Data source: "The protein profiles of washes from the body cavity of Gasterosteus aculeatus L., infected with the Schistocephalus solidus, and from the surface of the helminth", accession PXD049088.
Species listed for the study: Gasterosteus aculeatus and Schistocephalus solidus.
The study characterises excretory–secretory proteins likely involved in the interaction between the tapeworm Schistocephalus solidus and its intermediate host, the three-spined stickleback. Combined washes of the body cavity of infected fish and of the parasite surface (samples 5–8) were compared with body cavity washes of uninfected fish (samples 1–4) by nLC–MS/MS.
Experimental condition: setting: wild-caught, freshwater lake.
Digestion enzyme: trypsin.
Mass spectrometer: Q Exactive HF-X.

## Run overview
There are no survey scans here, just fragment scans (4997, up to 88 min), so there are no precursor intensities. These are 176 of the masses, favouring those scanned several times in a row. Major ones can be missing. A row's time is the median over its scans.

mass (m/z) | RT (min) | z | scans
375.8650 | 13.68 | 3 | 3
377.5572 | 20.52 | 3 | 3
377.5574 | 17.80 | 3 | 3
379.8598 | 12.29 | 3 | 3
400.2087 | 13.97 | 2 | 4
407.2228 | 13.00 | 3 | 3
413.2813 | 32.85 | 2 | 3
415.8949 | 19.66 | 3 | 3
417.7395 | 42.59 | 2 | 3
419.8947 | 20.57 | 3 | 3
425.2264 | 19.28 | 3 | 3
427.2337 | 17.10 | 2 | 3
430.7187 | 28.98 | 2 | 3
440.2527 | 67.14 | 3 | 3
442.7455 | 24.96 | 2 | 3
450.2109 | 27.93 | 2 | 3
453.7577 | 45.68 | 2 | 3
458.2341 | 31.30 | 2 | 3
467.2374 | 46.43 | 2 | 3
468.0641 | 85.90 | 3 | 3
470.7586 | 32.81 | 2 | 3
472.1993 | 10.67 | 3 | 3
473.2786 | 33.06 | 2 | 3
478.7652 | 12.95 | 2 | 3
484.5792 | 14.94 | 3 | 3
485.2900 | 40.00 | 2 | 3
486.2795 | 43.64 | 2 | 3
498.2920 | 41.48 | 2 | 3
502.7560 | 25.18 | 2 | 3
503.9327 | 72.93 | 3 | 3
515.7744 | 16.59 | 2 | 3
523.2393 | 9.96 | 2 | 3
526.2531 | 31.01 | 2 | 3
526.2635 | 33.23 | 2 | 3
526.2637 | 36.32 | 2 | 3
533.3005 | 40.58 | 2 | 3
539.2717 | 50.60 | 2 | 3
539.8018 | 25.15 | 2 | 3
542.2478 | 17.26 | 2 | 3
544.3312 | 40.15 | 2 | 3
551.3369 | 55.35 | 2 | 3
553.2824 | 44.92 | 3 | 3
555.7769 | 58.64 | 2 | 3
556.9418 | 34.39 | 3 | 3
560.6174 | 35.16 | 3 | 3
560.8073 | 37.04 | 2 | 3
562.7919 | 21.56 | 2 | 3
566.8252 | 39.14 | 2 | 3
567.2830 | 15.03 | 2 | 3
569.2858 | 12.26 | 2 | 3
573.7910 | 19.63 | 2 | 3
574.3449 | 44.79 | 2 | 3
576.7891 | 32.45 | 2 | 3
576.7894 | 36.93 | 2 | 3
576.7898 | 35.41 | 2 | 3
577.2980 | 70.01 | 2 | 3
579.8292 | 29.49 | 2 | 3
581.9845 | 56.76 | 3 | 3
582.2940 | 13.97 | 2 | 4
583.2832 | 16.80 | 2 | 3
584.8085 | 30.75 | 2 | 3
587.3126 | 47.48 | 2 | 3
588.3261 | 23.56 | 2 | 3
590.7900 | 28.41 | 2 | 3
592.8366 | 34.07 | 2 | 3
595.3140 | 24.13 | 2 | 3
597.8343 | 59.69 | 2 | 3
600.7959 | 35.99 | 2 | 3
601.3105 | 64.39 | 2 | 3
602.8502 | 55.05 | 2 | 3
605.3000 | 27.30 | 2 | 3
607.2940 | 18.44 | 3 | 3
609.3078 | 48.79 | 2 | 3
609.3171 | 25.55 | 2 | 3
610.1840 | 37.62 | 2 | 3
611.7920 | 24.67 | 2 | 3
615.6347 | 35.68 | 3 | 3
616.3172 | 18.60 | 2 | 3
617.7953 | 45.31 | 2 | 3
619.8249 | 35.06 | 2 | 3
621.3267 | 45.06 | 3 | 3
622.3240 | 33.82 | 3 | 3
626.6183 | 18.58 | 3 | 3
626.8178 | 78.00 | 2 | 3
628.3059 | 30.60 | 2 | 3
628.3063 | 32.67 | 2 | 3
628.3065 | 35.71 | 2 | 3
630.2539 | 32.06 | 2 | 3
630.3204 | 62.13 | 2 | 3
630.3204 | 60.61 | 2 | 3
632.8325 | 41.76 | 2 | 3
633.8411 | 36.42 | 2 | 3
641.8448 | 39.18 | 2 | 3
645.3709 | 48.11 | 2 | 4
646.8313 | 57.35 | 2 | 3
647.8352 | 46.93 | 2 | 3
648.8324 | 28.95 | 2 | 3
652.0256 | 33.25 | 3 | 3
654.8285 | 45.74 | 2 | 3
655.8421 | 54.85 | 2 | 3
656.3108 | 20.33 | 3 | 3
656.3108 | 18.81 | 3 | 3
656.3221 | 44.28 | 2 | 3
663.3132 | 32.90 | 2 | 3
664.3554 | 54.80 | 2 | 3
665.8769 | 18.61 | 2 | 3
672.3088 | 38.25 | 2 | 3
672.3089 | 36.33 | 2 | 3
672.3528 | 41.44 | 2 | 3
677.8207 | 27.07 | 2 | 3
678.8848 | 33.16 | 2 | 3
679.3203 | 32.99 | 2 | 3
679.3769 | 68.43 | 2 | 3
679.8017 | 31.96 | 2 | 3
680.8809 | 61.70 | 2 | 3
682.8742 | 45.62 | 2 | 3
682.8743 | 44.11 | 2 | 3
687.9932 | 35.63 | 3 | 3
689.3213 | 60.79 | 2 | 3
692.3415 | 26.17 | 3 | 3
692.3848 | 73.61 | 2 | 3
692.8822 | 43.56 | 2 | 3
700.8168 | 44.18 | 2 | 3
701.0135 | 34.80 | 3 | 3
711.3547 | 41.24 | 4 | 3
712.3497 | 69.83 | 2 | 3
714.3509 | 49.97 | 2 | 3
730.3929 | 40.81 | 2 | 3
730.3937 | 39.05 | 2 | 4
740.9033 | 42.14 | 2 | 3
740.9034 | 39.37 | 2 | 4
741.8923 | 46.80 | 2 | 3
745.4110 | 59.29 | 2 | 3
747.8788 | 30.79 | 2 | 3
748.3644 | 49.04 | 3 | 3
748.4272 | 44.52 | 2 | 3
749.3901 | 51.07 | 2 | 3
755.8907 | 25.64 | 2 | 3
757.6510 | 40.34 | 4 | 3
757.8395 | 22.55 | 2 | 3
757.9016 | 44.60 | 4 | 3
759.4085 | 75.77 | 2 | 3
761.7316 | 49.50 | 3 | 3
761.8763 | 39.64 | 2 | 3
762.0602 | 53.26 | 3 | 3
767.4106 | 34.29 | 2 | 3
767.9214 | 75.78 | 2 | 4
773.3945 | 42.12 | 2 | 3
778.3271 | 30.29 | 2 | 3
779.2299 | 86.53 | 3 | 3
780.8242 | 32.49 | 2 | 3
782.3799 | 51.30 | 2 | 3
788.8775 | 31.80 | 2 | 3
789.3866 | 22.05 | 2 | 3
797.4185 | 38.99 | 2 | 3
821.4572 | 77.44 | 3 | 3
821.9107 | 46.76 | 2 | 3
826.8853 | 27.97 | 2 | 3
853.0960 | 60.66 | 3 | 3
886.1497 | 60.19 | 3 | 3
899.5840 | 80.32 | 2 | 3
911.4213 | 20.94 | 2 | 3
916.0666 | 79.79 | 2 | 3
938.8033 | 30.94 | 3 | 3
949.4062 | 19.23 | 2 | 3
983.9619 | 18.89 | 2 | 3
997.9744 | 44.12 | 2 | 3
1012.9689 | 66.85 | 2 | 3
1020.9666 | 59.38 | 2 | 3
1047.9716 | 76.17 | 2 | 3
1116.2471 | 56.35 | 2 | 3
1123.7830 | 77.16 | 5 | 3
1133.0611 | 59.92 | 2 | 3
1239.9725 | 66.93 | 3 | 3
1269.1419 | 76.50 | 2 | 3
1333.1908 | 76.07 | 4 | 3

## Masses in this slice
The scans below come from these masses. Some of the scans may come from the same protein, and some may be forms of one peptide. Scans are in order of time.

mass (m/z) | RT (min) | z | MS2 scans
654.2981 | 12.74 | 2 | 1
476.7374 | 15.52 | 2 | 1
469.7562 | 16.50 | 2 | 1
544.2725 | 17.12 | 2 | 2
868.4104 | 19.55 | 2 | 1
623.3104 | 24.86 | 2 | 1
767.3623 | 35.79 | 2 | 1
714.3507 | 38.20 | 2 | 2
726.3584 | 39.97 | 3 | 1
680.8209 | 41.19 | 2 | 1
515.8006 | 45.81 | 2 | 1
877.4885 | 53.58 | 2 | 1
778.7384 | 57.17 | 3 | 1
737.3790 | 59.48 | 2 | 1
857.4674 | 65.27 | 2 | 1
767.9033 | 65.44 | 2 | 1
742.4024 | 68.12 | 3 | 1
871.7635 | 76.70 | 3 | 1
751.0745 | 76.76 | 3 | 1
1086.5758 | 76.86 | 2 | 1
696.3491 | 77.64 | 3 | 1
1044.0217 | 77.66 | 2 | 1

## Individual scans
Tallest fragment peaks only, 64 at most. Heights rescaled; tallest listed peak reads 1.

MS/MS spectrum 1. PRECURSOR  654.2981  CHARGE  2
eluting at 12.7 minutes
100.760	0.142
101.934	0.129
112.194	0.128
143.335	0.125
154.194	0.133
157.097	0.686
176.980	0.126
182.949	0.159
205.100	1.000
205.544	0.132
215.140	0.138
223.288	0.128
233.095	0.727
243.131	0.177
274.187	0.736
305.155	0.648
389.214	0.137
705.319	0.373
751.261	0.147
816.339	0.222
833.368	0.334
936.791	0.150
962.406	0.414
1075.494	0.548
Candidate: TMIEQNSDDVR, probability 99%
Annotated peaks:
100.760	0.142 [unknown]
101.934	0.129 [unknown]
112.194	0.128 [unknown]
143.335	0.125 [unknown]
154.194	0.133 [unknown]
157.097	0.686 [unknown]
176.980	0.126 [unknown]
182.949	0.159 [unknown]
205.100	1.000 [a2]
205.544	0.132 [unknown]
215.140	0.138 [int(IE-28)]
223.288	0.128 [unknown]
233.095	0.727 [b2]
243.131	0.177 [int(IE)]
274.187	0.736 [y2]
305.155	0.648 [unknown]
389.214	0.137 [y3]
705.319	0.373 [y6]
751.261	0.147 [unknown]
816.339	0.222 [y7-17]
833.368	0.334 [y7]
936.791	0.150 [unknown]
962.406	0.414 [y8]
1075.494	0.548 [y9]

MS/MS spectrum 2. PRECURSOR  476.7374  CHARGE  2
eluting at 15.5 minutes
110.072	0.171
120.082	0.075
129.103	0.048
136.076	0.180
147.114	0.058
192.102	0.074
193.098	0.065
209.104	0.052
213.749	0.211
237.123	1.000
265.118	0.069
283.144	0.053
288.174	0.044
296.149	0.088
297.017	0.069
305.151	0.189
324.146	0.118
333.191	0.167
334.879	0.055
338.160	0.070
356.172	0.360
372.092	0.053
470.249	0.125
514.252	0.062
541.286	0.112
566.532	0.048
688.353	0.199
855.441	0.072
Candidate: TYFAHWK, probability 98%
Annotated peaks:
110.072	0.171 [imm(H)]
120.082	0.075 [imm(F)]
129.103	0.048 [y1-18]
136.076	0.180 [imm(Y)]
147.114	0.058 [y1]
192.102	0.074 [unknown]
193.098	0.065 [unknown]
209.104	0.052 [int(AH)]
213.749	0.211 [unknown]
237.123	1.000 [a2]
265.118	0.069 [b2]
283.144	0.053 [unknown]
288.174	0.044 [unknown]
296.149	0.088 [int(HW-28)]
297.017	0.069 [unknown]
305.151	0.189 [unknown]
324.146	0.118 [int(HW)]
333.191	0.167 [y2]
334.879	0.055 [unknown]
338.160	0.070 [unknown]
356.172	0.360 [int(FAH)]
372.092	0.053 [unknown]
470.249	0.125 [y3]
514.252	0.062 [unknown]
541.286	0.112 [y4]
566.532	0.048 [unknown]
688.353	0.199 [y5]
855.441	0.072 [unknown]

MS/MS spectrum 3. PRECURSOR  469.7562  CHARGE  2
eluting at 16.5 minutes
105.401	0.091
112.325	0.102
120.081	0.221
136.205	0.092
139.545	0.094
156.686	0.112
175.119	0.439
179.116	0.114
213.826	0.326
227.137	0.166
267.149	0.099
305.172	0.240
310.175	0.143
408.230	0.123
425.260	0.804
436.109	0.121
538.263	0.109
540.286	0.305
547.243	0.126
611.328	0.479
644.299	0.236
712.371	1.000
Candidate: [Acetyl]-AITADHIR, probability 99%
Annotated peaks:
105.401	0.091 [unknown]
112.325	0.102 [unknown]
120.081	0.221 [unknown]
136.205	0.092 [unknown]
139.545	0.094 [unknown]
156.686	0.112 [unknown]
175.119	0.439 [y1]
179.116	0.114 [unknown]
213.826	0.326 [unknown]
227.137	0.166 [b2]
267.149	0.099 [unknown]
305.172	0.240 [unknown]
310.175	0.143 [b3-18]
408.230	0.123 [y3-17]
425.260	0.804 [y3]
436.109	0.121 [unknown]
538.263	0.109 [unknown]
540.286	0.305 [y4]
547.243	0.126 [unknown]
611.328	0.479 [y5]
644.299	0.236 [unknown]
712.371	1.000 [y6]

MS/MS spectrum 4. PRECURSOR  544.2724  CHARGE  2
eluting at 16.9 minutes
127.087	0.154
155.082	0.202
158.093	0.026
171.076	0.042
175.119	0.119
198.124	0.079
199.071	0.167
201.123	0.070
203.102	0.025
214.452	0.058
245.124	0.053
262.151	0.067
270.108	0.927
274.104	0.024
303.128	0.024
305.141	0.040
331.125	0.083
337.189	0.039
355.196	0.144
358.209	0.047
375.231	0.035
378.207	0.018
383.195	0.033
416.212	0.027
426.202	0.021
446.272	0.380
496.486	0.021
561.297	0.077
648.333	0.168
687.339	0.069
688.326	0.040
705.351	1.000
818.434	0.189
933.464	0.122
Candidate: [Delta:H(2)C(2)]-AGDIGSDALSR, probability 85%
Annotated peaks:
127.087	0.154 [a2]
155.082	0.202 [b2]
158.093	0.026 [y1-17]
171.076	0.042 [unknown]
175.119	0.119 [y1]
198.124	0.079 [unknown]
199.071	0.167 [unknown]
201.123	0.070 [int(LS)]
203.102	0.025 [unknown]
214.452	0.058 [unknown]
245.124	0.053 [y2-17]
262.151	0.067 [y2]
270.108	0.927 [b3]
274.104	0.024 [int(SDA)]
303.128	0.024 [unknown]
305.141	0.040 [unknown]
331.125	0.083 [int(GSDA)]
337.189	0.039 [unknown]
355.196	0.144 [a4]
358.209	0.047 [y3-17]
375.231	0.035 [y3]
378.207	0.018 [unknown]
383.195	0.033 [b4]
416.212	0.027 [unknown]
426.202	0.021 [unknown]
446.272	0.380 [y4]
496.486	0.021 [unknown]
561.297	0.077 [y5]
648.333	0.168 [y6]
687.339	0.069 [y7-18]
688.326	0.040 [y7-17]
705.351	1.000 [y7]
818.434	0.189 [y8]
933.464	0.122 [y9]

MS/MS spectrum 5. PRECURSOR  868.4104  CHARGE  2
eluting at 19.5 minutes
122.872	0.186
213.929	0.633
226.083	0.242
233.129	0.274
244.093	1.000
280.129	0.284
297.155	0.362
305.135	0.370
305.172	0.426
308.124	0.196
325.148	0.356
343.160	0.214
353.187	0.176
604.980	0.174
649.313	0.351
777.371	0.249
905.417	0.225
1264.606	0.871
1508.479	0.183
Candidate: ENVEPYVQQAGDTASK, probability 90%
Annotated peaks:
122.872	0.186 [unknown]
213.929	0.633 [unknown]
226.083	0.242 [b2-18]
233.129	0.274 [unknown]
244.093	1.000 [b2]
280.129	0.284 [unknown]
297.155	0.362 [unknown]
305.135	0.370 [unknown]
305.172	0.426 [unknown]
308.124	0.196 [unknown]
325.148	0.356 [b3-18]
343.160	0.214 [b3]
353.187	0.176 [unknown]
604.980	0.174 [unknown]
649.313	0.351 [y7]
777.371	0.249 [y8]
905.417	0.225 [y9]
1264.606	0.871 [y12]
1508.479	0.183 [unknown]

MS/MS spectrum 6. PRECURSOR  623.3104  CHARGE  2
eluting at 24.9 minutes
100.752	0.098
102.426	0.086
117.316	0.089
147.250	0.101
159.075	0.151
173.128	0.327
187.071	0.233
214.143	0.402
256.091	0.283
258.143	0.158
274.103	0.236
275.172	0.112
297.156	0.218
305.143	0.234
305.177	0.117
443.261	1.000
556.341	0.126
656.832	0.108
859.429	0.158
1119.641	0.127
Candidate: GESIDGMIPAQK, probability 99%
Annotated peaks:
100.752	0.098 [unknown]
102.426	0.086 [unknown]
117.316	0.089 [unknown]
147.250	0.101 [unknown]
159.075	0.151 [a2]
173.128	0.327 [unknown]
187.071	0.233 [b2]
214.143	0.402 [unknown]
256.091	0.283 [b3-18]
258.143	0.158 [y2-17]
274.103	0.236 [b3]
275.172	0.112 [y2]
297.156	0.218 [int(PAQ)]
305.143	0.234 [unknown]
305.177	0.117 [unknown]
443.261	1.000 [y4]
556.341	0.126 [y5]
656.832	0.108 [unknown]
859.429	0.158 [y8]
1119.641	0.127 [unknown]

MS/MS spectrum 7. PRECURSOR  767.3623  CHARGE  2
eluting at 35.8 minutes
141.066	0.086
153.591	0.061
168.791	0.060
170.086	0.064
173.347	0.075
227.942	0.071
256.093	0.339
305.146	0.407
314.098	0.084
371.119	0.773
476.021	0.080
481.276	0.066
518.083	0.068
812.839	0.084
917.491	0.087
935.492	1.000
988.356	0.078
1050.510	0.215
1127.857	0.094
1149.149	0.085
Candidate: [Delta:H(2)C(2)]-GGDDLDPNYVLSSR, probability 40%
Annotated peaks:
141.066	0.086 [b2]
153.591	0.061 [unknown]
168.791	0.060 [unknown]
170.086	0.064 [unknown]
173.347	0.075 [unknown]
227.942	0.071 [unknown]
256.093	0.339 [b3]
305.146	0.407 [unknown]
314.098	0.084 [unknown]
371.119	0.773 [b4]
476.021	0.080 [unknown]
481.276	0.066 [unknown]
518.083	0.068 [unknown]
812.839	0.084 [unknown]
917.491	0.087 [y8-18]
935.492	1.000 [y8]
988.356	0.078 [unknown]
1050.510	0.215 [y9]
1127.857	0.094 [unknown]
1149.149	0.085 [unknown]

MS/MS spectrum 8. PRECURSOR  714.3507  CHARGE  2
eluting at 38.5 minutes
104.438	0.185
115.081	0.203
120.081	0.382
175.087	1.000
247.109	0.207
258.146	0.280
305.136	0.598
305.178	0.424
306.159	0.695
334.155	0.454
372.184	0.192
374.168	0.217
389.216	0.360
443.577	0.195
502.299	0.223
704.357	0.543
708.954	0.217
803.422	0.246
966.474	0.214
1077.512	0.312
Candidate: FWQYVSDLNQK, probability 99%
Annotated peaks:
104.438	0.185 [unknown]
115.081	0.203 [unknown]
120.081	0.382 [imm(F)]
175.087	1.000 [unknown]
247.109	0.207 [unknown]
258.146	0.280 [y2-17]
305.136	0.598 [unknown]
305.178	0.424 [unknown]
306.159	0.695 [a2]
334.155	0.454 [b2]
372.184	0.192 [y3-17]
374.168	0.217 [unknown]
389.216	0.360 [y3]
443.577	0.195 [unknown]
502.299	0.223 [y4]
704.357	0.543 [y6]
708.954	0.217 [unknown]
803.422	0.246 [y7]
966.474	0.214 [y8]
1077.512	0.312 [y9-17]

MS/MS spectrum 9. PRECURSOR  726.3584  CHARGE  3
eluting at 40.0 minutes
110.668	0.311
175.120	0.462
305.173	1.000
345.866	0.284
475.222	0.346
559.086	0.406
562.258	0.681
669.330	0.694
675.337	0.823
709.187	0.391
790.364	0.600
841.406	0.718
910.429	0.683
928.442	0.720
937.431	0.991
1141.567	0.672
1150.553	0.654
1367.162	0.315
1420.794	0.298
Candidate: [Delta:H(2)C(2)]-RGTGGVDTASVGGVFDISNADR, probability 75%
Annotated peaks:
110.668	0.311 [unknown]
175.120	0.462 [y1]
305.173	1.000 [unknown]
345.866	0.284 [unknown]
475.222	0.346 [y4]
559.086	0.406 [unknown]
562.258	0.681 [y5]
669.330	0.694 [b7]
675.337	0.823 [y6]
709.187	0.391 [unknown]
790.364	0.600 [y7]
841.406	0.718 [b9]
910.429	0.683 [b10-18]
928.442	0.720 [b10]
937.431	0.991 [y8]
1141.567	0.672 [b13]
1150.553	0.654 [y11]
1367.162	0.315 [unknown]
1420.794	0.298 [unknown]

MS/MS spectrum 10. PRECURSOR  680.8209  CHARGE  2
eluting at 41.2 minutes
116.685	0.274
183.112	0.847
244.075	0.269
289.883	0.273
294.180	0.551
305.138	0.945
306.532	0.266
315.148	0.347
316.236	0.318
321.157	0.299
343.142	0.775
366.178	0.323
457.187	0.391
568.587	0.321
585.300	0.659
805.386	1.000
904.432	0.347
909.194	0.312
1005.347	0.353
Candidate: [Delta:H(2)C(2)]-VGC[Carbamidomethyl]NVGYSGFFK, probability 90%
Annotated peaks:
116.685	0.274 [unknown]
183.112	0.847 [b2]
244.075	0.269 [unknown]
289.883	0.273 [unknown]
294.180	0.551 [y2]
305.138	0.945 [unknown]
306.532	0.266 [unknown]
315.148	0.347 [a3]
316.236	0.318 [unknown]
321.157	0.299 [unknown]
343.142	0.775 [b3]
366.178	0.323 [unknown]
457.187	0.391 [b4]
568.587	0.321 [unknown]
585.300	0.659 [y5]
805.386	1.000 [y7]
904.432	0.347 [unknown]
909.194	0.312 [unknown]
1005.347	0.353 [unknown]

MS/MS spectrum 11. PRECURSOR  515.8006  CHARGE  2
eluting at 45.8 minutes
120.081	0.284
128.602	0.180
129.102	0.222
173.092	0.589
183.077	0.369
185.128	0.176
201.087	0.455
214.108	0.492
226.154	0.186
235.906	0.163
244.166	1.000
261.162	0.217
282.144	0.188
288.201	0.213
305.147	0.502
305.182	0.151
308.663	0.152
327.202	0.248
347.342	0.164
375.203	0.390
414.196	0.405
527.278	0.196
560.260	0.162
Candidate: [Delta:H(2)C(2)]-SSVNLFLPK, probability 90%
Annotated peaks:
120.081	0.284 [imm(F)]
128.602	0.180 [unknown]
129.102	0.222 [y1-18]
173.092	0.589 [a2]
183.077	0.369 [b2-18]
185.128	0.176 [unknown]
201.087	0.455 [b2]
214.108	0.492 [unknown]
226.154	0.186 [y2-18]
235.906	0.163 [unknown]
244.166	1.000 [y2]
261.162	0.217 [int(LF)]
282.144	0.188 [b3-18]
288.201	0.213 [unknown]
305.147	0.502 [unknown]
305.182	0.151 [unknown]
308.663	0.152 [unknown]
327.202	0.248 [int(VNL)]
347.342	0.164 [unknown]
375.203	0.390 [int(NLF)]
414.196	0.405 [b4]
527.278	0.196 [b5]
560.260	0.162 [unknown]

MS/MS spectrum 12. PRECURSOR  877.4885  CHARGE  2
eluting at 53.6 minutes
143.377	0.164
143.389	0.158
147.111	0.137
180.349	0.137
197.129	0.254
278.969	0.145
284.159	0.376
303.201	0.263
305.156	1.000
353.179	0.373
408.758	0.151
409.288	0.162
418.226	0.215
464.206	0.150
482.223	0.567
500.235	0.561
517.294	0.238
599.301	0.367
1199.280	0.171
Candidate: [Delta:H(2)C(2)]-LGSSEVAQVQLVVDGVK, probability 90%
Annotated peaks:
143.377	0.164 [unknown]
143.389	0.158 [unknown]
147.111	0.137 [y1]
180.349	0.137 [unknown]
197.129	0.254 [b2]
278.969	0.145 [unknown]
284.159	0.376 [b3]
303.201	0.263 [y3]
305.156	1.000 [unknown]
353.179	0.373 [b4-18]
408.758	0.151 [unknown]
409.288	0.162 [unknown]
418.226	0.215 [y4]
464.206	0.150 [unknown]
482.223	0.567 [b5-18]
500.235	0.561 [b5]
517.294	0.238 [y5]
599.301	0.367 [b6]
1199.280	0.171 [unknown]

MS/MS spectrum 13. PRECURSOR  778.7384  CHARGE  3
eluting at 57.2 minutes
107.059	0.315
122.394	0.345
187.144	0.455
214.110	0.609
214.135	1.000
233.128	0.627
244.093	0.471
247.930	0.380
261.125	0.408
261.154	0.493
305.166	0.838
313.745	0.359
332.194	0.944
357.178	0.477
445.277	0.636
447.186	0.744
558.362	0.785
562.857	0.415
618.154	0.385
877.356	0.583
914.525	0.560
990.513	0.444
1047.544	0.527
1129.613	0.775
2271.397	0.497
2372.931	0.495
Candidate: LTPYADGSTGQLSQDLQLLANK selected as M+1, probability 90%
Annotated peaks:
107.059	0.315 [unknown]
122.394	0.345 [unknown]
187.144	0.455 [a2]
214.110	0.609 [unknown]
214.135	1.000 [unknown]
233.128	0.627 [unknown]
244.093	0.471 [int(ADG)]
247.930	0.380 [unknown]
261.125	0.408 [unknown]
261.154	0.493 [y2]
305.166	0.838 [unknown]
313.745	0.359 [unknown]
332.194	0.944 [y3]
357.178	0.477 [int(QDL)]
445.277	0.636 [y4]
447.186	0.744 [int(PYAD)]
558.362	0.785 [y5]
562.857	0.415 [unknown]
618.154	0.385 [unknown]
877.356	0.583 [unknown]
914.525	0.560 [y8]
990.513	0.444 [unknown]
1047.544	0.527 [unknown]
1129.613	0.775 [y10]
2271.397	0.497 [unknown]
2372.931	0.495 [unknown]

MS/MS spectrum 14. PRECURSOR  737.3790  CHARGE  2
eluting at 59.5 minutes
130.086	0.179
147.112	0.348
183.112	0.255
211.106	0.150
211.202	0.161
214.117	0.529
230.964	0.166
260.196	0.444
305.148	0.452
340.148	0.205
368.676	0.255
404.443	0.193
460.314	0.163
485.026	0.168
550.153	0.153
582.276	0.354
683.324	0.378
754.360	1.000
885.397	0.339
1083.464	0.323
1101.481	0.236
Candidate: [Delta:H(2)C(2)]-PSELETAMESLIK, probability 90%
Annotated peaks:
130.086	0.179 [y1-17]
147.112	0.348 [y1]
183.112	0.255 [a2]
211.106	0.150 [b2]
211.202	0.161 [unknown]
214.117	0.529 [unknown]
230.964	0.166 [unknown]
260.196	0.444 [y2]
305.148	0.452 [unknown]
340.148	0.205 [b3]
368.676	0.255 [unknown]
404.443	0.193 [unknown]
460.314	0.163 [y4]
485.026	0.168 [unknown]
550.153	0.153 [unknown]
582.276	0.354 [b5]
683.324	0.378 [b6]
754.360	1.000 [b7]
885.397	0.339 [b8]
1083.464	0.323 [b10-18]
1101.481	0.236 [b10]

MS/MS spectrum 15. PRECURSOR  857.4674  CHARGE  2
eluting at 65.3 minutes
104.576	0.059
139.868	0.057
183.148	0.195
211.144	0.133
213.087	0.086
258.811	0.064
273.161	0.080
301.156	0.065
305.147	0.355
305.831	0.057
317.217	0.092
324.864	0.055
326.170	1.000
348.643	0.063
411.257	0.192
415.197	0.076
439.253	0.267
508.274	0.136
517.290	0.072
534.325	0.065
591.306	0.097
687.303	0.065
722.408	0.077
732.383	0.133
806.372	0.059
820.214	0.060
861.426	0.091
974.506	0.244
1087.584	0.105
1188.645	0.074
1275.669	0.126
Candidate: [Delta:H(2)C(2)]-LADISTILESQAEGIK, probability 85%
Annotated peaks:
104.576	0.059 [unknown]
139.868	0.057 [unknown]
183.148	0.195 [a2]
211.144	0.133 [b2]
213.087	0.086 [unknown]
258.811	0.064 [unknown]
273.161	0.080 [unknown]
301.156	0.065 [unknown]
305.147	0.355 [unknown]
305.831	0.057 [unknown]
317.217	0.092 [y3]
324.864	0.055 [unknown]
326.170	1.000 [b3]
348.643	0.063 [unknown]
411.257	0.192 [a4]
415.197	0.076 [unknown]
439.253	0.267 [b4]
508.274	0.136 [b5-18]
517.290	0.072 [y5]
534.325	0.065 [unknown]
591.306	0.097 [unknown]
687.303	0.065 [unknown]
722.408	0.077 [b7-18]
732.383	0.133 [y7]
806.372	0.059 [unknown]
820.214	0.060 [unknown]
861.426	0.091 [y8]
974.506	0.244 [y9]
1087.584	0.105 [y10]
1188.645	0.074 [y11]
1275.669	0.126 [y12]

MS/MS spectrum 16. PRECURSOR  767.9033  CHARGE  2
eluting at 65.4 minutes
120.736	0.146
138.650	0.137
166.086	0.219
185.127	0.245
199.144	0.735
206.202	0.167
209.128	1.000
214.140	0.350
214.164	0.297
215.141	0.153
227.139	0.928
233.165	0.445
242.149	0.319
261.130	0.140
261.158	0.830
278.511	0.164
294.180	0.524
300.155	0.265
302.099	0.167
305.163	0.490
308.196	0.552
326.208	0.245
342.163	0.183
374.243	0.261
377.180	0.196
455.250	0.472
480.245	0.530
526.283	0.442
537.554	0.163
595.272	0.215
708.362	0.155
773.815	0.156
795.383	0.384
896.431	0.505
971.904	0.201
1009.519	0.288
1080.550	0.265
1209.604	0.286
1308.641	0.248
Candidate: [Delta:H(2)C(2)]-LSVEALTSLDGEFK, probability 90%
Annotated peaks:
120.736	0.146 [unknown]
138.650	0.137 [unknown]
166.086	0.219 [unknown]
185.127	0.245 [int(AL)]
199.144	0.735 [a2]
206.202	0.167 [unknown]
209.128	1.000 [b2-18]
214.140	0.350 [unknown]
214.164	0.297 [unknown]
215.141	0.153 [int(LT)]
227.139	0.928 [b2]
233.165	0.445 [unknown]
242.149	0.319 [unknown]
261.130	0.140 [unknown]
261.158	0.830 [unknown]
278.511	0.164 [unknown]
294.180	0.524 [y2]
300.155	0.265 [int(VEA)]
302.099	0.167 [int(DGE)]
305.163	0.490 [unknown]
308.196	0.552 [b3-18]
326.208	0.245 [b3]
342.163	0.183 [unknown]
374.243	0.261 [unknown]
377.180	0.196 [unknown]
455.250	0.472 [b4]
480.245	0.530 [y4]
526.283	0.442 [b5]
537.554	0.163 [unknown]
595.272	0.215 [y5]
708.362	0.155 [y6]
773.815	0.156 [unknown]
795.383	0.384 [y7]
896.431	0.505 [y8]
971.904	0.201 [unknown]
1009.519	0.288 [y9]
1080.550	0.265 [y10]
1209.604	0.286 [y11]
1308.641	0.248 [unknown]

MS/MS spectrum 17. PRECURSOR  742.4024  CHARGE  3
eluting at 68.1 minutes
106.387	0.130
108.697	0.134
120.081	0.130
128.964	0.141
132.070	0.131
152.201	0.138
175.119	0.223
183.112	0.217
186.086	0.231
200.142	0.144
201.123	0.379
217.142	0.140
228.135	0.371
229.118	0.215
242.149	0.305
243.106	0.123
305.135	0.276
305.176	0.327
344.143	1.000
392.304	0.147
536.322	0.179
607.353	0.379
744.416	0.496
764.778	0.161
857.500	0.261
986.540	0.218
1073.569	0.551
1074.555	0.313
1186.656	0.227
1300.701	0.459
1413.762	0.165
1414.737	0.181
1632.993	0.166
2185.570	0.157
Candidate: IDDLNAGLLNLSELHAFTLR, probability 99%
Annotated peaks:
106.387	0.130 [unknown]
108.697	0.134 [unknown]
120.081	0.130 [imm(F)]
128.964	0.141 [unknown]
132.070	0.131 [unknown]
152.201	0.138 [unknown]
175.119	0.223 [y1]
183.112	0.217 [unknown]
186.086	0.231 [int(NA)]
200.142	0.144 [unknown]
201.123	0.379 [a2]
217.142	0.140 [unknown]
228.135	0.371 [int(LN)]
229.118	0.215 [b2]
242.149	0.305 [int(AGL)]
243.106	0.123 [int(NAG)]
305.135	0.276 [unknown]
305.176	0.327 [unknown]
344.143	1.000 [b3]
392.304	0.147 [unknown]
536.322	0.179 [y4]
607.353	0.379 [y5]
744.416	0.496 [y6]
764.778	0.161 [unknown]
857.500	0.261 [y7]
986.540	0.218 [y8]
1073.569	0.551 [y9]
1074.555	0.313 [unknown]
1186.656	0.227 [y10]
1300.701	0.459 [y11]
1413.762	0.165 [unknown]
1414.737	0.181 [unknown]
1632.993	0.166 [unknown]
2185.570	0.157 [unknown]

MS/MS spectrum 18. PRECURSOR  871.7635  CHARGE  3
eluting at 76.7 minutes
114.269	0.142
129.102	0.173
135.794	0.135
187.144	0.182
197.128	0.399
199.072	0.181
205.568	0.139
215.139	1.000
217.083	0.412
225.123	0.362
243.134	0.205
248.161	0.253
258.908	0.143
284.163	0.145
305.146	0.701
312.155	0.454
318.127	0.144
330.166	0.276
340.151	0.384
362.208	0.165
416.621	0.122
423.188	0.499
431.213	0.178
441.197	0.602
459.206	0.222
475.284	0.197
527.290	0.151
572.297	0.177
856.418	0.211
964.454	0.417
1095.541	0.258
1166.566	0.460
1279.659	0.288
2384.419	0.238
Candidate: ELDTLITDTMAELAAYRDDINTK selected as M+1, probability 99%
Annotated peaks:
114.269	0.142 [unknown]
129.102	0.173 [y1-18]
135.794	0.135 [unknown]
187.144	0.182 [unknown]
197.128	0.399 [unknown]
199.072	0.181 [int(DT-18)]
205.568	0.139 [unknown]
215.139	1.000 [a2]
217.083	0.412 [int(DT)]
225.123	0.362 [b2-18]
243.134	0.205 [b2]
248.161	0.253 [y2]
258.908	0.143 [unknown]
284.163	0.145 [unknown]
305.146	0.701 [unknown]
312.155	0.454 [unknown]
318.127	0.144 [int(TDT)]
330.166	0.276 [a3]
340.151	0.384 [b3-18]
362.208	0.165 [y3]
416.621	0.122 [unknown]
423.188	0.499 [unknown]
431.213	0.178 [a4]
441.197	0.602 [b4-18]
459.206	0.222 [b4]
475.284	0.197 [y4]
527.290	0.151 [unknown]
572.297	0.177 [b5]
856.418	0.211 [y15^2]
964.454	0.417 [y17^2]
1095.541	0.258 [y9]
1166.566	0.460 [y10]
1279.659	0.288 [y11]
2384.419	0.238 [unknown]

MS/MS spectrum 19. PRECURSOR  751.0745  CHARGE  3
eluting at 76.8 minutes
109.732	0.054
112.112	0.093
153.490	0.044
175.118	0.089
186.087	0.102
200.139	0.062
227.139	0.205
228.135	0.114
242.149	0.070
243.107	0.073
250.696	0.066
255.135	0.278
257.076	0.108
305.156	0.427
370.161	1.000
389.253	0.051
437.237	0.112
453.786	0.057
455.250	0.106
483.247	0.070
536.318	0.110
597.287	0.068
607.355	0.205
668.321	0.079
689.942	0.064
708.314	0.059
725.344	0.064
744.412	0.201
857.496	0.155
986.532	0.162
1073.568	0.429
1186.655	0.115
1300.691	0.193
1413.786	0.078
Compared with scan 17, this peptide measures about 26.02 Da heavier. Shared peaks include scan 17's y4, y5, y6, y7, y8, y9, y10 and y11. Moved by the same mass: scan 17's b2 to 255.135, b3 to 370.161.
Candidate: [Delta:H(2)C(2)]-IDDLNAGLLNLSELHAFTLR, probability 90%
Annotated peaks:
109.732	0.054 [unknown]
112.112	0.093 [a1]
153.490	0.044 [unknown]
175.118	0.089 [y1]
186.087	0.102 [int(NA)]
200.139	0.062 [int(LN-28)]
227.139	0.205 [a2]
228.135	0.114 [int(LN)]
242.149	0.070 [int(AGL)]
243.107	0.073 [int(NAG)]
250.696	0.066 [unknown]
255.135	0.278 [b2]
257.076	0.108 [unknown]
305.156	0.427 [unknown]
370.161	1.000 [b3]
389.253	0.051 [y3]
437.237	0.112 [unknown]
453.786	0.057 [unknown]
455.250	0.106 [a4]
483.247	0.070 [b4]
536.318	0.110 [y4]
597.287	0.068 [b5]
607.355	0.205 [y5]
668.321	0.079 [b6]
689.942	0.064 [unknown]
708.314	0.059 [b7-17]
725.344	0.064 [b7]
744.412	0.201 [y6]
857.496	0.155 [y7]
986.532	0.162 [y8]
1073.568	0.429 [y9]
1186.655	0.115 [y10]
1300.691	0.193 [y11]
1413.786	0.078 [y12]

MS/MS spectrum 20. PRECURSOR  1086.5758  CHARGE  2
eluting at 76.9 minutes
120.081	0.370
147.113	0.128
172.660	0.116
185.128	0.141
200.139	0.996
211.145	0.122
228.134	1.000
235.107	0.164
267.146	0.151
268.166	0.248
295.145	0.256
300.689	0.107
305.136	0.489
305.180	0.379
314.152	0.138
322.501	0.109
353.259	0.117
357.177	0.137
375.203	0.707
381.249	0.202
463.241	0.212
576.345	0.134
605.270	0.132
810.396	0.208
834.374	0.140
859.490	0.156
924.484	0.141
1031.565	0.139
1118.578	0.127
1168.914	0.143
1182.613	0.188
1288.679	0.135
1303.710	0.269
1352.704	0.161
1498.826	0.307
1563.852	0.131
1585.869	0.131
Candidate: NIFFSPLGISTALSM[Oxidation]LSTGAK selected as M+1, probability 90%
Annotated peaks:
120.081	0.370 [imm(F)]
147.113	0.128 [y1]
172.660	0.116 [unknown]
185.128	0.141 [int(AL)]
200.139	0.996 [a2]
211.145	0.122 [int(PL)]
228.134	1.000 [b2]
235.107	0.164 [int(FS)]
267.146	0.151 [unknown]
268.166	0.248 [int(PLG)]
295.145	0.256 [int(FF)]
300.689	0.107 [unknown]
305.136	0.489 [unknown]
305.180	0.379 [unknown]
314.152	0.138 [unknown]
322.501	0.109 [unknown]
353.259	0.117 [unknown]
357.177	0.137 [unknown]
375.203	0.707 [b3]
381.249	0.202 [int(PLGI)]
463.241	0.212 [unknown]
576.345	0.134 [y6]
605.270	0.132 [unknown]
810.396	0.208 [y8]
834.374	0.140 [unknown]
859.490	0.156 [y9-64]
924.484	0.141 [unknown]
1031.565	0.139 [unknown]
1118.578	0.127 [unknown]
1168.914	0.143 [unknown]
1182.613	0.188 [y12]
1288.679	0.135 [unknown]
1303.710	0.269 [unknown]
1352.704	0.161 [y14]
1498.826	0.307 [unknown]
1563.852	0.131 [unknown]
1585.869	0.131 [unknown]

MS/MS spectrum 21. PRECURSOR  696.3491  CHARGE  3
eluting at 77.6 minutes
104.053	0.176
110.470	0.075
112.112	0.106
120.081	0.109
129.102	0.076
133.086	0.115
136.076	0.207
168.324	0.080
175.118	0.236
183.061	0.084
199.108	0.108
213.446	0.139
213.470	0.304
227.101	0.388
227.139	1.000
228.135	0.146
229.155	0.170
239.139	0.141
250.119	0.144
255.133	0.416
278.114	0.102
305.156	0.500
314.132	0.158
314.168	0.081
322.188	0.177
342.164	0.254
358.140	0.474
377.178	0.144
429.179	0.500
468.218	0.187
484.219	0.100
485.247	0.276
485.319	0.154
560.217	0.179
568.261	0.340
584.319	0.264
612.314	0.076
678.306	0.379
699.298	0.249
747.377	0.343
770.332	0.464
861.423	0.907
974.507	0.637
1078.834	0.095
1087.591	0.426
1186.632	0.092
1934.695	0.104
Candidate: [Delta:H(2)C(2)]-DLSPEMAMVLINYVYFR, probability 90%
Annotated peaks:
104.053	0.176 [imm(M)]
110.470	0.075 [unknown]
112.112	0.106 [unknown]
120.081	0.109 [imm(F)]
129.102	0.076 [unknown]
133.086	0.115 [unknown]
136.076	0.207 [imm(Y)]
168.324	0.080 [unknown]
175.118	0.236 [y1]
183.061	0.084 [unknown]
199.108	0.108 [int(PE-28)]
213.446	0.139 [unknown]
213.470	0.304 [unknown]
227.101	0.388 [int(PE)]
227.139	1.000 [a2]
228.135	0.146 [int(IN)]
229.155	0.170 [unknown]
239.139	0.141 [unknown]
250.119	0.144 [int(NY-28)]
255.133	0.416 [b2]
278.114	0.102 [int(NY)]
305.156	0.500 [y2-17]
314.132	0.158 [int(SPE)]
314.168	0.081 [a3]
322.188	0.177 [y2]
342.164	0.254 [b3]
358.140	0.474 [int(PEM)]
377.178	0.144 [int(NYV)]
429.179	0.500 [int(PEMA)]
468.218	0.187 [y3-17]
484.219	0.100 [unknown]
485.247	0.276 [y3]
485.319	0.154 [unknown]
560.217	0.179 [int(PEMAM)]
568.261	0.340 [b5]
584.319	0.264 [y4]
612.314	0.076 [unknown]
678.306	0.379 [unknown]
699.298	0.249 [b6]
747.377	0.343 [y5]
770.332	0.464 [b7]
861.423	0.907 [y6]
974.507	0.637 [y7]
1078.834	0.095 [unknown]
1087.591	0.426 [y8]
1186.632	0.092 [unknown]
1934.695	0.104 [unknown]

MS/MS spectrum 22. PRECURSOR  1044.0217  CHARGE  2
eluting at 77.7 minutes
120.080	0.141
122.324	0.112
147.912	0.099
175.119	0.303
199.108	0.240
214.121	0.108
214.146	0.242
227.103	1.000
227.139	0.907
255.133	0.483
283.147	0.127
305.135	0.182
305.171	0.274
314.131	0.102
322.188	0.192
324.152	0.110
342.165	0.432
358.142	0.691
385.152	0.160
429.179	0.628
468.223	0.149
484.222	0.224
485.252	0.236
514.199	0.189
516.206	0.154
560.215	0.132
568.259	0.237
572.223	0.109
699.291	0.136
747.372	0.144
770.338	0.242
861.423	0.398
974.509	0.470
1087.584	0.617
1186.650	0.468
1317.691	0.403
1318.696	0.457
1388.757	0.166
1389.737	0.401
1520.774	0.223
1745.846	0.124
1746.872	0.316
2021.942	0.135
The same neutral mass as scan 21, at another charge and at about the same time. Shared peaks include scan 21's b7, y1, y2, y3, y5, y6, y7 and y8.
Candidate: [Delta:H(2)C(2)]-DLSPEMAMVLINYVYFR, probability 85%
Annotated peaks:
120.080	0.141 [imm(F)]
122.324	0.112 [unknown]
147.912	0.099 [unknown]
175.119	0.303 [y1]
199.108	0.240 [int(PE-28)]
214.121	0.108 [unknown]
214.146	0.242 [unknown]
227.103	1.000 [int(PE)]
227.139	0.907 [a2]
255.133	0.483 [b2]
283.147	0.127 [unknown]
305.135	0.182 [unknown]
305.171	0.274 [unknown]
314.131	0.102 [int(SPE)]
322.188	0.192 [y2]
324.152	0.110 [b3-18]
342.165	0.432 [b3]
358.142	0.691 [int(PEM)]
385.152	0.160 [unknown]
429.179	0.628 [int(PEMA)]
468.223	0.149 [y3-17]
484.222	0.224 [unknown]
485.252	0.236 [y3]
514.199	0.189 [unknown]
516.206	0.154 [unknown]
560.215	0.132 [int(PEMAM)]
568.259	0.237 [b5]
572.223	0.109 [unknown]
699.291	0.136 [b6]
747.372	0.144 [y5]
770.338	0.242 [b7]
861.423	0.398 [y6]
974.509	0.470 [y7]
1087.584	0.617 [y8]
1186.650	0.468 [y9]
1317.691	0.403 [y10]
1318.696	0.457 [y10 iso1]
1388.757	0.166 [y11]
1389.737	0.401 [unknown]
1520.774	0.223 [unknown]
1745.846	0.124 [y14]
1746.872	0.316 [unknown]
2021.942	0.135 [unknown]

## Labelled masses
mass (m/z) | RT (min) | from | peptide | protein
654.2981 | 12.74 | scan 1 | TMIEQNSDDVR | Apolipoprotein Eb (A0AAQ4REW2)
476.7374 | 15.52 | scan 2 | TYFAHWK | Globin domain-containing protein (A0AAQ4QMF8)
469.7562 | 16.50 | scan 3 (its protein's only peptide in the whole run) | [Acetyl]-AITADHIR | BolA family member 2 (A0AAQ4R0N7) (rests on one peptide)
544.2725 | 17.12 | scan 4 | [Delta:H(2)C(2)]-AGDIGSDALSR | Globin domain-containing protein (A0AAQ4QMF8)
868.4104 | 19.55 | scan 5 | ENVEPYVQQAGDTASK | Apolipoprotein Eb (A0AAQ4REW2)
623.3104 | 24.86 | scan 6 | GESIDGMIPAQK | creatine kinase (G3PFW1)
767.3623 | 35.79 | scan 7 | [Delta:H(2)C(2)]-GGDDLDPNYVLSSR (only a guess) | creatine kinase (G3PFW1), if the peptide is right
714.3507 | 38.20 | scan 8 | FWQYVSDLNQK | Apolipoprotein Eb (A0AAQ4REW2)
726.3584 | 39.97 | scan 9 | [Delta:H(2)C(2)]-RGTGGVDTASVGGVFDISNADR (uncertain) | creatine kinase (G3PFW1), if the peptide is right
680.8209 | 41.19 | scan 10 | [Delta:H(2)C(2)]-VGC[Carbamidomethyl]NVGYSGFFK | Sushi domain-containing protein (G3NAC8)
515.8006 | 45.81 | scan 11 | [Delta:H(2)C(2)]-SSVNLFLPK | Serpin peptidase inhibitor, clade A (alpha-1 antiproteinase, antitrypsin), member 1 (G3NMQ1)
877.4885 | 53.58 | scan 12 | [Delta:H(2)C(2)]-LGSSEVAQVQLVVDGVK | creatine kinase (G3PFW1)
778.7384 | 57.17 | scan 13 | LTPYADGSTGQLSQDLQLLANK selected as M+1 | Apolipoprotein Eb (A0AAQ4REW2)
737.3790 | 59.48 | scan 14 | [Delta:H(2)C(2)]-PSELETAMESLIK | Protein S100 (A0AAQ4PH95)
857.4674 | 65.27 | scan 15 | [Delta:H(2)C(2)]-LADISTILESQAEGIK | Apolipoprotein Eb (A0AAQ4REW2)
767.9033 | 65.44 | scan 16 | [Delta:H(2)C(2)]-LSVEALTSLDGEFK | a variant or close relative of creatine kinase (G3PFW1)
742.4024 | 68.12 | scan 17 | IDDLNAGLLNLSELHAFTLR | Globin domain-containing protein (A0AAQ4QMF8)
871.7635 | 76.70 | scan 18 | ELDTLITDTMAELAAYRDDINTK selected as M+1 | Apolipoprotein Eb (A0AAQ4REW2)
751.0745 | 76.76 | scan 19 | [Delta:H(2)C(2)]-IDDLNAGLLNLSELHAFTLR | Globin domain-containing protein (A0AAQ4QMF8)
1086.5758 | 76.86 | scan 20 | NIFFSPLGISTALSM[Oxidation]LSTGAK selected as M+1 | Serpin peptidase inhibitor, clade A (alpha-1 antiproteinase, antitrypsin), member 1 (G3NMQ1)
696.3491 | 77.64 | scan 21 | [Delta:H(2)C(2)]-DLSPEMAMVLINYVYFR | Serpin peptidase inhibitor, clade A (alpha-1 antiproteinase, antitrypsin), member 1 (G3NMQ1)
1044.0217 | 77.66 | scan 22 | [Delta:H(2)C(2)]-DLSPEMAMVLINYVYFR | Serpin peptidase inhibitor, clade A (alpha-1 antiproteinase, antitrypsin), member 1 (G3NMQ1)

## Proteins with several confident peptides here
- Scans 1, 5, 8, 13, 15 and 18: 6 peptides of Apolipoprotein Eb (A0AAQ4REW2). These scans cover residues 37-47, 63-107, 128-138, 183-198 and 200-215 of its 264 residues.
- Scans 2, 4, 17 and 19: 3 peptides of Globin domain-containing protein (A0AAQ4QMF8). These scans cover residues 22-32, 42-48 and 75-94 of its 143 residues.
- Scans 6, 12 and 16: 3 peptides of creatine kinase (G3PFW1) or of its close relatives. Scans 7 and 9 may belong here too.
- Scans 11, 20, 21 and 22: 3 peptides of Serpin peptidase inhibitor, clade A (alpha-1 antiproteinase, antitrypsin), member 1 (G3NMQ1). These scans cover residues 72-92, 168-184 and 275-283 of its 387 residues.